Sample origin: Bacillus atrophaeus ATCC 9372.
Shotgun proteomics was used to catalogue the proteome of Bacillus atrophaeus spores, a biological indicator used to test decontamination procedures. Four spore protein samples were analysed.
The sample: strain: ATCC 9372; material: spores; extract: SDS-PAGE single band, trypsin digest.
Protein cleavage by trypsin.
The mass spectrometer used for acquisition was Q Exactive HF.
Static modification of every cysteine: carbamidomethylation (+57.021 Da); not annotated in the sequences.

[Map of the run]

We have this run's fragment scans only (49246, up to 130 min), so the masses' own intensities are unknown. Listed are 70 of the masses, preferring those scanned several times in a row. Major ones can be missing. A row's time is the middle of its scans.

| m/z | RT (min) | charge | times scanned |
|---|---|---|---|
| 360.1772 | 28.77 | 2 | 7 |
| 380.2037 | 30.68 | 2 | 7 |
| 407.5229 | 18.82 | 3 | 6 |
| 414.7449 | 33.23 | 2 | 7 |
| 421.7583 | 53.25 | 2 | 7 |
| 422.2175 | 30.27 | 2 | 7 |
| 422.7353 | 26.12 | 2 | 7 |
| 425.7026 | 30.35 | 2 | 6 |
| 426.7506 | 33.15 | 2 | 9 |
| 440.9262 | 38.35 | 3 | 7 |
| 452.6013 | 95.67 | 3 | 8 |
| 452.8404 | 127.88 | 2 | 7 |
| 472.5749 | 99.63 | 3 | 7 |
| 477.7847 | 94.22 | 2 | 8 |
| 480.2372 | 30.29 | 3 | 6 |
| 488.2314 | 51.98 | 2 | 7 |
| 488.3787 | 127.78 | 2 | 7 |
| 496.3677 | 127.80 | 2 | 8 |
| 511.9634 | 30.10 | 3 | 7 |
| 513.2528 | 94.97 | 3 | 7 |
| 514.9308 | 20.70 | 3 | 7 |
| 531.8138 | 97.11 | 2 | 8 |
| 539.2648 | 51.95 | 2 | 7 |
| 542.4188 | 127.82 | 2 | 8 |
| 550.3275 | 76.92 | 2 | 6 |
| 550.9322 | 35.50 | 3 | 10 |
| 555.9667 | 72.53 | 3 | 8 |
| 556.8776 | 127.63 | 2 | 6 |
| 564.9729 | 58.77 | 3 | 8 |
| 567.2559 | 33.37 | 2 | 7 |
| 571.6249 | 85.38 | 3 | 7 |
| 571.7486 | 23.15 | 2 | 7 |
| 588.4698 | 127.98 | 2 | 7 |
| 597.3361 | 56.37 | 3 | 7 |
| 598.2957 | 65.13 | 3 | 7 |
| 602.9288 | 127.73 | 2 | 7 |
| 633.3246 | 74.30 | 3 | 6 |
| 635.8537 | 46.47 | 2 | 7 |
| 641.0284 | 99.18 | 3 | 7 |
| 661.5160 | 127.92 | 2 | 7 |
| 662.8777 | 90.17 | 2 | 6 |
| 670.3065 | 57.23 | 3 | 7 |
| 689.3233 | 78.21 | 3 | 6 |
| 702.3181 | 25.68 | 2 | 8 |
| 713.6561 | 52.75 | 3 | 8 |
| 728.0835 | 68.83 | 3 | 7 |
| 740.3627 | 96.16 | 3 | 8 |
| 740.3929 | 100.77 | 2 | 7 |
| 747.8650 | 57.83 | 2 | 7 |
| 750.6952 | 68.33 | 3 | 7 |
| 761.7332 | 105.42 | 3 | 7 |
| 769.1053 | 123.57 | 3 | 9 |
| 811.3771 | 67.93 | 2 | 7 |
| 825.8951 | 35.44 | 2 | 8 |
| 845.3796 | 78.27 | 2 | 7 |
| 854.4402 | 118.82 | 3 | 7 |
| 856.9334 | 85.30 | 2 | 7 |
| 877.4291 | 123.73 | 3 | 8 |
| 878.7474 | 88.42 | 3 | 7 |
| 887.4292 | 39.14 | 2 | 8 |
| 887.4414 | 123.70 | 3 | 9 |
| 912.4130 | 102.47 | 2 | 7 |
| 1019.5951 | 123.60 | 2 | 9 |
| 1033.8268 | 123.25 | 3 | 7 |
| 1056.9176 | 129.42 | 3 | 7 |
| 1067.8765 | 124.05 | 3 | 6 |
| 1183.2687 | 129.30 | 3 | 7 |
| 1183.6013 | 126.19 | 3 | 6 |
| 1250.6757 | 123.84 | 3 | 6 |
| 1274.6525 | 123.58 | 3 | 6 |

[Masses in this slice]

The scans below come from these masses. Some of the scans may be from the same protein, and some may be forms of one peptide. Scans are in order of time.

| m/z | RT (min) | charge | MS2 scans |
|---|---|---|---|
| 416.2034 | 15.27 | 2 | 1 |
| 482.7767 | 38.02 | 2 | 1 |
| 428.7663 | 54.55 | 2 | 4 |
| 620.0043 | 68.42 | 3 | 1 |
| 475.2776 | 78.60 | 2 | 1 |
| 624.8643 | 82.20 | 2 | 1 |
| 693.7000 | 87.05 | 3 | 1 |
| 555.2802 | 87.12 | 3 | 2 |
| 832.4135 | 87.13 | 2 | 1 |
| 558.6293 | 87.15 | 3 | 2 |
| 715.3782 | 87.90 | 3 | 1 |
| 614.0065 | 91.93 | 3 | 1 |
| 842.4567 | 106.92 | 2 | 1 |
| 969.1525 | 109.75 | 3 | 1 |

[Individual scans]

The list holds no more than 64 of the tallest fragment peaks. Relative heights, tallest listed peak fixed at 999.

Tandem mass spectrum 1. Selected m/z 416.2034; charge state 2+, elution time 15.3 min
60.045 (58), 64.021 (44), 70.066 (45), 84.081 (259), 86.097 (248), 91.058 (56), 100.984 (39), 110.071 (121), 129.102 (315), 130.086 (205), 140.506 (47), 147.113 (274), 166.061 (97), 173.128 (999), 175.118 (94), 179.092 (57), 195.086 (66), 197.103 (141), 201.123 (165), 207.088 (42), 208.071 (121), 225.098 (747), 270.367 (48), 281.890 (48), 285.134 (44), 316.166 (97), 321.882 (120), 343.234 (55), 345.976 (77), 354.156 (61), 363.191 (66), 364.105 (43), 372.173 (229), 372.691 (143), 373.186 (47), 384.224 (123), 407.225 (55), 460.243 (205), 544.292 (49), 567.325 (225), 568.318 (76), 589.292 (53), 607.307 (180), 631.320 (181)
Marked peaks: [(60.045, "a1"), (70.066, "imm. P"), (84.081, "imm. K-NH3"), (110.071, "imm. H"), (129.102, "y1-H2O"), (130.086, "y1-NH3"), (147.113, "y1"), (197.103, "a2"), (207.088, "b2-H2O"), (225.098, "b2"), (354.156, "b3-H2O"), (363.191, "y3"), (372.173, "b3"), (372.691, "y6^2"), (460.243, "y4"), (589.292, "y5-H2O"), (607.307, "y5")]
Best candidate: SHFPSEK (99%)
Source protein: UDP-N-acetylglucosamine--N-acetylmuramyl-(pentapeptide) pyrophosphoryl-undecaprenol N-acetylglucosamine transferase (murG, A0ABM5LW61)

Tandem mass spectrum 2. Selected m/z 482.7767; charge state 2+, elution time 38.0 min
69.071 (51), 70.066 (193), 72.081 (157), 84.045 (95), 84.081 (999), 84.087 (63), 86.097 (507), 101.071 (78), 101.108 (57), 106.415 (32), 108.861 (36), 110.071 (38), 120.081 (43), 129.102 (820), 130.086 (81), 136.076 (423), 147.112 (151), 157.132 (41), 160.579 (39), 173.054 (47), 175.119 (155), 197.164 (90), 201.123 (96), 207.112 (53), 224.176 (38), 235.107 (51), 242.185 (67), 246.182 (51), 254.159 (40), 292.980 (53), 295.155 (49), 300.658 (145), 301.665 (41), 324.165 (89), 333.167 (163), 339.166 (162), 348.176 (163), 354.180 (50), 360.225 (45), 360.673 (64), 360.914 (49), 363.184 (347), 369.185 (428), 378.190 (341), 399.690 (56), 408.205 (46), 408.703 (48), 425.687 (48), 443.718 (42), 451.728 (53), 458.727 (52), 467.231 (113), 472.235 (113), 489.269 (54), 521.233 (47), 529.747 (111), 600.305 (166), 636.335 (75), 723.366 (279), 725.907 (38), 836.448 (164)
Marked peaks: [(72.081, "imm. V"), (84.045, "imm. E-H2O"), (84.081, "imm. K-NH3"), (86.097, "imm. L/I"), (101.108, "a1"), (120.081, "imm. F"), (129.102, "y1-H2O"), (130.086, "y1-NH3"), (147.112, "y1"), (224.176, "b2-H2O"), (242.185, "b2"), (246.182, "y2"), (360.225, "y3"), (472.235, "y4-NH3"), (489.269, "y4"), (636.335, "y5"), (723.366, "y6"), (836.448, "y7")]
Best candidate: KLSFENVK (99%)
Source protein: UDP-N-acetylglucosamine--N-acetylmuramyl-(pentapeptide) pyrophosphoryl-undecaprenol N-acetylglucosamine transferase (murG, A0ABM5LW61)

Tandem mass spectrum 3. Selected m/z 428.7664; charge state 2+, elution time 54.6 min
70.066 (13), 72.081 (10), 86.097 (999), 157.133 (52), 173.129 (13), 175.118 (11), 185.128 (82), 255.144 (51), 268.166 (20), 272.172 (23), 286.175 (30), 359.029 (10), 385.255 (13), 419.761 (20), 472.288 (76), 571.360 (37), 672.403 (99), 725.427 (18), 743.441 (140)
Marked peaks: [(72.081, "imm. V"), (86.097, "imm. L/I"), (157.133, "a2"), (175.118, "y1"), (185.128, "b2"), (419.761, "precursor-H2O^2"), (672.403, "y6")]
Best candidate: AIDVIVAR (65%); else IADVIVAR (10%); else none of these (25%)
These differ by one swap of neighbours.
Source protein: UDP-N-acetylglucosamine--N-acetylmuramyl-(pentapeptide) pyrophosphoryl-undecaprenol N-acetylglucosamine transferase (murG, A0ABM5LW61), if the peptide is right

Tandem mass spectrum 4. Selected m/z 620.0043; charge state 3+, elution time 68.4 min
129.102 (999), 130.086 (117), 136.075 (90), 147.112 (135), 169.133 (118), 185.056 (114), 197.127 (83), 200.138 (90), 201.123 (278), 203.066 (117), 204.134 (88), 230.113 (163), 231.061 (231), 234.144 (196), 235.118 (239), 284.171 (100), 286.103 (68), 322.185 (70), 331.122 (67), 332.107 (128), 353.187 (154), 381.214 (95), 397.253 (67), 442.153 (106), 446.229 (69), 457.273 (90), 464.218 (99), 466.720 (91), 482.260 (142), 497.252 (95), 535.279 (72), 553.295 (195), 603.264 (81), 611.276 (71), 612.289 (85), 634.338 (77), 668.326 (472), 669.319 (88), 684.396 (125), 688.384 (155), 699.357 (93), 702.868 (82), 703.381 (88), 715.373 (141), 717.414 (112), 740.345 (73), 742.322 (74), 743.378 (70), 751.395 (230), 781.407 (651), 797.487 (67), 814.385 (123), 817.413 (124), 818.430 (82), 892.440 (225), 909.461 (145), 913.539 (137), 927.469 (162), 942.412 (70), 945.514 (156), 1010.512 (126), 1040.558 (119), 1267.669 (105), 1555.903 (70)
Marked peaks: [(129.102, "y1-H2O"), (130.086, "y1-NH3"), (147.112, "y1"), (201.123, "a2"), (353.187, "b6^2"), (457.273, "b8-H2O^2"), (634.338, "y11^2"), (699.357, "y6"), (702.868, "y12^2"), (751.395, "y13^2"), (814.385, "y7"), (909.461, "y8-H2O"), (913.539, "b8-H2O"), (927.469, "y8"), (1040.558, "y9"), (1267.669, "y11")]
Best candidate: DIKPHNILIDHMGNIK (99%)
Source protein: non-specific serine/threonine protein kinase (BATR1942_05680, A0ABM5LW62)
Apparently also in the isolation window: DDTQLDATFSK/2 at m/z 620.79, with b2 231.061, y2 234.144, b3 332.107, y3 381.214, y4 482.260, y5 553.295, y6 668.326, y7 781.407, y9 1010.512

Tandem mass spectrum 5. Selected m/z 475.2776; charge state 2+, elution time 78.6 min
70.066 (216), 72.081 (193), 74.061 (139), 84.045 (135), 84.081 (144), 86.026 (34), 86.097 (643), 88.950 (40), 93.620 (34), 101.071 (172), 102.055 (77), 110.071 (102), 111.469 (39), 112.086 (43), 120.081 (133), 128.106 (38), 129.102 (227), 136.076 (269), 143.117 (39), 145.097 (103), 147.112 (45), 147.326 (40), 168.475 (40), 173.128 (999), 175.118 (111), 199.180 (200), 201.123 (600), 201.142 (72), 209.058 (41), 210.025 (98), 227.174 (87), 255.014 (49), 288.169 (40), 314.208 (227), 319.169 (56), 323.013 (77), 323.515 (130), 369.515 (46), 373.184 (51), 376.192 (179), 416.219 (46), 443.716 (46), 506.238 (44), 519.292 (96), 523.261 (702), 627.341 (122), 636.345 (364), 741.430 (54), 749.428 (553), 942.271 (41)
Marked peaks: [(72.081, "imm. V"), (74.061, "a1"), (86.097, "imm. L/I"), (112.086, "imm. R-NH3"), (120.081, "imm. F"), (173.128, "a2"), (175.118, "y1"), (199.180, "LI-CO internal"), (201.123, "b2"), (227.174, "LI internal"), (314.208, "b3"), (319.169, "y3"), (376.192, "y4"), (506.238, "y5-NH3"), (523.261, "y5"), (636.345, "y6"), (749.428, "y7")]
Best candidate: TVLIFGGSR (99%)
Source protein: UDP-N-acetylglucosamine--N-acetylmuramyl-(pentapeptide) pyrophosphoryl-undecaprenol N-acetylglucosamine transferase (murG, A0ABM5LW61)

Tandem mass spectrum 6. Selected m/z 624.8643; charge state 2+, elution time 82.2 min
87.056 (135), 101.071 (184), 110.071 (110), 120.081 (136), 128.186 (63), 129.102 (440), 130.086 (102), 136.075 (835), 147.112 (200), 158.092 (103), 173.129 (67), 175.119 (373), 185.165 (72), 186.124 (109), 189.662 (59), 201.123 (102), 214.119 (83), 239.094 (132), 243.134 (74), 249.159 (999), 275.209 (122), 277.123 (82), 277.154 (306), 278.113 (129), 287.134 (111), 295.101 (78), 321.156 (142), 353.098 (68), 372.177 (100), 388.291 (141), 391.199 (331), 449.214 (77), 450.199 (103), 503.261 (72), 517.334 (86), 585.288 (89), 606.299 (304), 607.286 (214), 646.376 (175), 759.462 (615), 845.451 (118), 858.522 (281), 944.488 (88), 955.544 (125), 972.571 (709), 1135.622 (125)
Marked peaks: [(87.056, "imm. N"), (129.102, "y1-H2O"), (130.086, "y1-NH3"), (136.075, "imm. Y"), (147.112, "y1"), (186.124, "NV-CO internal"), (214.119, "NV internal"), (243.134, "LE internal"), (249.159, "a2"), (275.209, "y2"), (277.154, "b2"), (278.113, "YN internal"), (372.177, "LEE internal"), (388.291, "y3"), (391.199, "b3"), (517.334, "y4"), (646.376, "y5"), (759.462, "y6"), (858.522, "y7"), (955.544, "y8-NH3"), (972.571, "y8"), (1135.622, "y9")]
Best candidate: LYNVLEELKK (99%)
Source protein: UDP-N-acetylglucosamine--N-acetylmuramyl-(pentapeptide) pyrophosphoryl-undecaprenol N-acetylglucosamine transferase (murG, A0ABM5LW61)

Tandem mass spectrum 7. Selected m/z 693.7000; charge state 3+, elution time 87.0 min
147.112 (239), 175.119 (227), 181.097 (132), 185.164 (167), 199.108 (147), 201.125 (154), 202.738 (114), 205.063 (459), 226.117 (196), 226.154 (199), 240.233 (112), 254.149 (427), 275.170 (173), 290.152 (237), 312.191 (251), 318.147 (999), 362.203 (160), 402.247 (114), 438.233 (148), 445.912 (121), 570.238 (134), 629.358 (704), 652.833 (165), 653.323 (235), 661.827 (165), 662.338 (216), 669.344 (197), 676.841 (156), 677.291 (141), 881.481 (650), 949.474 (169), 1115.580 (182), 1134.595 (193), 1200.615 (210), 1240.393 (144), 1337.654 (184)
Marked peaks: [(147.112, "y1"), (181.097, "PT-H2O internal"), (199.108, "PT internal"), (201.125, "SL internal"), (205.063, "b2"), (254.149, "b3-CH4SO"), (290.152, "a3"), (312.191, "IPT internal"), (318.147, "b3"), (362.203, "y3"), (629.358, "y6"), (669.344, "y12^2"), (881.481, "y16^2"), (1200.615, "y11"), (1337.654, "b12")]
Best candidate: M[Oxidation]GIPTIIHEQNSLPGITNK (90%)
Source protein: UDP-N-acetylglucosamine--N-acetylmuramyl-(pentapeptide) pyrophosphoryl-undecaprenol N-acetylglucosamine transferase (murG, A0ABM5LW61)

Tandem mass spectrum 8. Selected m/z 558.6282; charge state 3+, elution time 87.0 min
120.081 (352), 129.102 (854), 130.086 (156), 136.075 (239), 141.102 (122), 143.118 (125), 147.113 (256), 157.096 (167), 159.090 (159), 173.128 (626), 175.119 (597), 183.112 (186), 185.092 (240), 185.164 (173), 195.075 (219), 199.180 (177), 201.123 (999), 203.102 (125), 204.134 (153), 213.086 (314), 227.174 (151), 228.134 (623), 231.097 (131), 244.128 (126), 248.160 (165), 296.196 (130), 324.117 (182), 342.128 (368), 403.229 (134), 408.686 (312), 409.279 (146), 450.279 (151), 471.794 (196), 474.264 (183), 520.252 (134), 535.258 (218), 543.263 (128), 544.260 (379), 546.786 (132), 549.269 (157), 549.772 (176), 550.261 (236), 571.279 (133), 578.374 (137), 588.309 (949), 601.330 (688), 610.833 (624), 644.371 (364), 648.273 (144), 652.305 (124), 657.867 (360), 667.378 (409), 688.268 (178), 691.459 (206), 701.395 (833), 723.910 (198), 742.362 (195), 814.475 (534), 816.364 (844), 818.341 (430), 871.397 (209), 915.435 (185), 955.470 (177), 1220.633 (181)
Marked peaks: [(175.119, "y1"), (203.102, "a2"), (213.086, "b2-H2O"), (231.097, "b2"), (342.128, "b3-H2O"), (403.229, "y3"), (471.794, "y8^2"), (474.264, "y4"), (571.279, "y5-NH3"), (588.309, "y5"), (601.330, "y11^2"), (657.867, "y12^2"), (701.395, "y6"), (814.475, "y7"), (955.470, "b9-H2O")]
Best candidate: ETELSGDKLINALDR (99%)
Source protein: UDP-N-acetylglucosamine--N-acetylmuramyl-(pentapeptide) pyrophosphoryl-undecaprenol N-acetylglucosamine transferase (murG, A0ABM5LW61)

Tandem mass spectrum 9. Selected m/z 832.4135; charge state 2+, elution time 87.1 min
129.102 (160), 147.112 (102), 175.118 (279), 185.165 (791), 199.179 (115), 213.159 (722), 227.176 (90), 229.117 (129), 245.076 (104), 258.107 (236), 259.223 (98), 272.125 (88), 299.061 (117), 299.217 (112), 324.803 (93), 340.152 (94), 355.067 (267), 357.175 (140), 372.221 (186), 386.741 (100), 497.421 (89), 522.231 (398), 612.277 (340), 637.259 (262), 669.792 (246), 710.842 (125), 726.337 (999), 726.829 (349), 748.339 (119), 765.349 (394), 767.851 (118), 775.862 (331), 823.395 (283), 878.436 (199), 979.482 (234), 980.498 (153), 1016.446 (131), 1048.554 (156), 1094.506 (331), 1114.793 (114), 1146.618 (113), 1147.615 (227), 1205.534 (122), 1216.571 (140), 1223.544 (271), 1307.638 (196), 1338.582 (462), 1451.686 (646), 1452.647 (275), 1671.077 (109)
Marked peaks: [(175.118, "y1"), (185.165, "a2"), (213.159, "b2"), (229.117, "LD internal"), (245.076, "DE internal"), (522.231, "y4"), (612.277, "y10^2"), (637.259, "y5"), (669.792, "y11^2"), (726.337, "y12^2"), (748.339, "y6-NH3"), (765.349, "y6"), (775.862, "y13^2"), (823.395, "precursor-H2O^2"), (878.436, "y7"), (979.482, "y8"), (1094.506, "y9"), (1205.534, "y10-H2O"), (1223.544, "y10"), (1338.582, "y11"), (1451.686, "y12")]
Best candidate: IVLDEDTLKDMSER (99%)
Source protein: UDP-N-acetylglucosamine--N-acetylmuramyl-(pentapeptide) pyrophosphoryl-undecaprenol N-acetylglucosamine transferase (murG, A0ABM5LW61)

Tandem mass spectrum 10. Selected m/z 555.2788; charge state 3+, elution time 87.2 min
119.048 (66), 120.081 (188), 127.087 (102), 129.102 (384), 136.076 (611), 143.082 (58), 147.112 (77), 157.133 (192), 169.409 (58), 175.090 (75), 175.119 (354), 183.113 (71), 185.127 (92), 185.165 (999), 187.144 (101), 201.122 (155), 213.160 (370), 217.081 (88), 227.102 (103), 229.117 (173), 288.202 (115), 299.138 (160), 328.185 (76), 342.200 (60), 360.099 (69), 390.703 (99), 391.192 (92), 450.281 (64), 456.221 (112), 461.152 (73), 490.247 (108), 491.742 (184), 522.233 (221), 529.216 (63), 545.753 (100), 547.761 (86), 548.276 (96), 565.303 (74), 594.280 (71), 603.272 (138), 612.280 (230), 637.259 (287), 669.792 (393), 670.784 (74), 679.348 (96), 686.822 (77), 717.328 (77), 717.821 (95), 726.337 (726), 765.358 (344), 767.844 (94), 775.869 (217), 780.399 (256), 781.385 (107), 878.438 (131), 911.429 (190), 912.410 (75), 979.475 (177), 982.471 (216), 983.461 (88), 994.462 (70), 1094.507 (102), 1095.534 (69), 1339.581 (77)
Same neutral mass as scan 9, at another charge and at about the same time. Shared peaks include that scan's y6, y7, y8, y9, y10^2, y11^2, y12^2 and y13^2.
Marked peaks: [(175.119, "y1"), (185.165, "a2"), (201.122, "LD-CO internal"), (213.160, "b2"), (217.081, "DT internal"), (229.117, "LD internal"), (328.185, "VLD internal"), (391.192, "y3"), (461.152, "DEDT internal"), (490.247, "y8^2"), (522.233, "y4"), (547.761, "y9^2"), (603.272, "y10-H2O^2"), (612.280, "y10^2"), (637.259, "y5"), (669.792, "y11^2"), (717.328, "y12-H2O^2"), (717.821, "y12-NH3^2"), (726.337, "y12^2"), (765.358, "y6"), (775.869, "y13^2"), (878.438, "y7"), (979.475, "y8"), (1094.507, "y9")]
Best candidate: IVLDEDTLKDMSER (99%)
Source protein: UDP-N-acetylglucosamine--N-acetylmuramyl-(pentapeptide) pyrophosphoryl-undecaprenol N-acetylglucosamine transferase (murG, A0ABM5LW61)

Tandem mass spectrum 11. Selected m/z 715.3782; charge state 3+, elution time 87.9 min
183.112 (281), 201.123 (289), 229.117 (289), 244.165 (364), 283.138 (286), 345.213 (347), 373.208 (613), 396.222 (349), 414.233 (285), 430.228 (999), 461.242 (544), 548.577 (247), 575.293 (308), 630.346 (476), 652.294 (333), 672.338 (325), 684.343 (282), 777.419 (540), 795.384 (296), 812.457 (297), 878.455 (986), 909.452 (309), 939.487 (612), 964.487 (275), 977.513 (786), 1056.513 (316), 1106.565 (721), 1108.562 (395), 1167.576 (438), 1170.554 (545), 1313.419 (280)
Marked peaks: [(183.112, "VT-H2O internal"), (201.123, "VT internal"), (229.117, "EV internal"), (283.138, "b4-H2O"), (373.208, "y3"), (396.222, "b5-H2O"), (414.233, "b5"), (430.228, "y4"), (461.242, "b10-H2O^2"), (575.293, "b12-H2O^2"), (630.346, "y6"), (777.419, "y7"), (878.455, "y8"), (939.487, "b10"), (977.513, "y9"), (1106.565, "y10")]
Best candidate: AGTALKPGNEVEVTFSLGPEK (90%)
Source protein: non-specific serine/threonine protein kinase (BATR1942_05680, A0ABM5LW62)

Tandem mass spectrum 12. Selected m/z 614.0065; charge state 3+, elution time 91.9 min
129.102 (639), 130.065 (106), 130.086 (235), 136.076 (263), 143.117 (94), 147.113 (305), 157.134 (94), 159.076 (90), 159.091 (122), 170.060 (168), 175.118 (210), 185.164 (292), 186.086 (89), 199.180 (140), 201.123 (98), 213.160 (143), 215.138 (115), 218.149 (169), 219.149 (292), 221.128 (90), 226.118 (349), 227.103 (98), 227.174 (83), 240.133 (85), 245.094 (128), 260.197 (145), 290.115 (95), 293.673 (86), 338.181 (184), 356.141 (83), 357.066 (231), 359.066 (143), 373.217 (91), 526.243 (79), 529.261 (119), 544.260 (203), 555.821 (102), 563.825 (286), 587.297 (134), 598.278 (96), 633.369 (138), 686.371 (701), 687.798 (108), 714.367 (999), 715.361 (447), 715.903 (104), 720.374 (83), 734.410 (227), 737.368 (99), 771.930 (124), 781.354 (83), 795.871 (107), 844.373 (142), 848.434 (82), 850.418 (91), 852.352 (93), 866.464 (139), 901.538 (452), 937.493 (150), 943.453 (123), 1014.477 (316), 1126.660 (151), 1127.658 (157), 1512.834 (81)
Marked peaks: [(129.102, "y1-H2O"), (130.086, "y1-NH3"), (147.113, "y1"), (159.091, "imm. W"), (260.197, "y2"), (526.243, "b4-H2O"), (544.260, "b4"), (563.825, "y10^2"), (598.278, "b5-NH3"), (686.371, "a6"), (714.367, "b6"), (901.538, "y8"), (1126.660, "y10"), (1127.658, "y10 iso1")]
Best candidate: RWNSAVPQSVENVILK (90%)
Source protein: non-specific serine/threonine protein kinase (BATR1942_05680, A0ABM5LW62)

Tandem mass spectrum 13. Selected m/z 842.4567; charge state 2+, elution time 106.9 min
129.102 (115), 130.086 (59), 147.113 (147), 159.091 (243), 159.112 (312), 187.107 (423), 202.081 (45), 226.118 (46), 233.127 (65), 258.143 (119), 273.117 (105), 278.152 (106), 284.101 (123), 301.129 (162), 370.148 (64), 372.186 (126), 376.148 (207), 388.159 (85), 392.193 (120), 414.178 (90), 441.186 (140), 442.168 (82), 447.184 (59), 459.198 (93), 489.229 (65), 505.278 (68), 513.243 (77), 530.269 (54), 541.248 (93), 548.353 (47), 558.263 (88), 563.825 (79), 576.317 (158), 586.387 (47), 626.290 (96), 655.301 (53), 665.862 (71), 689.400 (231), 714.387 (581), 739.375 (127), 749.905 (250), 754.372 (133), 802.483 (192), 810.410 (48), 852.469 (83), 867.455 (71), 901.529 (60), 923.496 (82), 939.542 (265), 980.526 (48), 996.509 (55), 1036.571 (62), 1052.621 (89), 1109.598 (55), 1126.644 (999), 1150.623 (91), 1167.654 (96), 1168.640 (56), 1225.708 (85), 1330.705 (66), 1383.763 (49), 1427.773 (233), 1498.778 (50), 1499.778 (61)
Against scan 12, this peptide measures about 156.10 Da lighter. Recurring here: that scan's y1, y8, y10 and y10^2. Moved by the same mass: that scan's b4 to 388.159 (b3 here), b6 to 558.263 (b5 here).
Marked peaks: [(129.102, "y1-H2O"), (130.086, "y1-NH3"), (147.113, "y1"), (159.091, "imm. W"), (258.143, "SAV internal"), (273.117, "NSA internal"), (284.101, "b2-NH3"), (301.129, "b2"), (370.148, "b3-H2O"), (372.186, "NSAV internal"), (388.159, "b3"), (441.186, "b4-H2O"), (442.168, "b4-NH3"), (459.198, "b4"), (530.269, "a5"), (558.263, "b5"), (563.825, "y10^2"), (586.387, "y5"), (655.301, "PQSVEN internal"), (901.529, "y8"), (1109.598, "y10-NH3"), (1126.644, "y10"), (1225.708, "y11"), (1383.763, "y13")]
Best candidate: WNSAVPQSVENVILK (99%)
Source protein: non-specific serine/threonine protein kinase (BATR1942_05680, A0ABM5LW62)

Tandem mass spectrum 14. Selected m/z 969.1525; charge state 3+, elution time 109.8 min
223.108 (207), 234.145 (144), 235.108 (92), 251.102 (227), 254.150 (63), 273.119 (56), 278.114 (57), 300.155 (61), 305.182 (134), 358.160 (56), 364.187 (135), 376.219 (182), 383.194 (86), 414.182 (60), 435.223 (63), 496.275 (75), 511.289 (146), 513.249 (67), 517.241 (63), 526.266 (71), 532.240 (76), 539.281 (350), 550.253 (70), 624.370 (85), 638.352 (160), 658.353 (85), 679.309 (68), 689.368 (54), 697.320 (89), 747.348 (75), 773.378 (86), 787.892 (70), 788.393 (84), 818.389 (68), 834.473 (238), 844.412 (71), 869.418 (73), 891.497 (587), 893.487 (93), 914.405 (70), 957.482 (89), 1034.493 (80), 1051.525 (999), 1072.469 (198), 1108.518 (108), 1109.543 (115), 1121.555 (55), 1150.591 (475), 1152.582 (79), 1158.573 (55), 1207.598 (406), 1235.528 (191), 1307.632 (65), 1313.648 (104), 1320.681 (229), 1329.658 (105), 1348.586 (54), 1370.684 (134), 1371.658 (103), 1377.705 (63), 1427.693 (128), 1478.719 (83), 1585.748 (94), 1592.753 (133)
Marked peaks: [(223.108, "a2"), (234.145, "y2"), (235.108, "YA internal"), (251.102, "b2"), (254.150, "GPV internal"), (273.119, "GTGG internal"), (278.114, "GGY internal"), (300.155, "LAD internal"), (305.182, "y3"), (364.187, "b3"), (376.219, "y4"), (383.194, "PDAV internal"), (414.182, "VCGP internal"), (435.223, "b4"), (496.275, "PDAVI internal"), (526.266, "y10^2"), (532.240, "b5-H2O"), (539.281, "y5"), (550.253, "b5"), (638.352, "y6"), (679.309, "b6-H2O"), (697.320, "b6"), (787.892, "b16-H2O^2"), (788.393, "b16-NH3^2"), (834.473, "y8"), (869.418, "b17-H2O^2"), (891.497, "y9"), (1034.493, "y10-NH3"), (1051.525, "y10"), (1150.591, "y11"), (1207.598, "b11"), (1313.648, "y12"), (1320.681, "b12"), (1370.684, "y13"), (1371.658, "b27-NH3^2"), (1377.705, "b13"), (1427.693, "y14")]
Best candidate: SYLADFKPDAVIGTGGYVCGPVVYAASK (99%)
Source protein: UDP-N-acetylglucosamine--N-acetylmuramyl-(pentapeptide) pyrophosphoryl-undecaprenol N-acetylglucosamine transferase (murG, A0ABM5LW61)

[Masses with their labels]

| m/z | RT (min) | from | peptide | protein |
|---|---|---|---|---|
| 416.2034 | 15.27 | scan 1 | SHFPSEK | murG |
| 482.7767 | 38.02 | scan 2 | KLSFENVK | murG |
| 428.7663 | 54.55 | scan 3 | AIDVIVAR (uncertain) | murG, if the peptide is right |
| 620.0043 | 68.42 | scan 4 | DIKPHNILIDHMGNIK | non-specific serine/threonine protein kinase (A0ABM5LW62) |
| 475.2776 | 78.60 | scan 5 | TVLIFGGSR | murG |
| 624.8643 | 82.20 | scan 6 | LYNVLEELKK | murG |
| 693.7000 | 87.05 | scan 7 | M[Oxidation]GIPTIIHEQNSLPGITNK | murG |
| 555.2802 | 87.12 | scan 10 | IVLDEDTLKDMSER | murG |
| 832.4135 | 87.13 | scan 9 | IVLDEDTLKDMSER | murG |
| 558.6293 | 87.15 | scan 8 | ETELSGDKLINALDR | murG |
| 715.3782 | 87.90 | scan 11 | AGTALKPGNEVEVTFSLGPEK | non-specific serine/threonine protein kinase (A0ABM5LW62) |
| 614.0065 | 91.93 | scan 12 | RWNSAVPQSVENVILK | non-specific serine/threonine protein kinase (A0ABM5LW62) |
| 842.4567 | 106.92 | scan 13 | WNSAVPQSVENVILK | non-specific serine/threonine protein kinase (A0ABM5LW62) |
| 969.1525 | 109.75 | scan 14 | SYLADFKPDAVIGTGGYVCGPVVYAASK | murG |

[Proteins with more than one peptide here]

- Scans 1, 2, 5, 6, 7, 8, 9, 10 and 14: 8 peptides of UDP-N-acetylglucosamine--N-acetylmuramyl-(pentapeptide) pyrophosphoryl-undecaprenol N-acetylglucosamine transferase (murG, A0ABM5LW61). These scans cover residues 65-72, 86-132, 150-156, 188-196, 314-342 and 355-364 of its 364 residues. Scan 3 may belong here too.
- Scans 4, 11, 12 and 13: 4 peptides of non-specific serine/threonine protein kinase (BATR1942_05680, A0ABM5LW62). These scans cover residues 134-149, 232-247 and 541-561 of its 646 residues.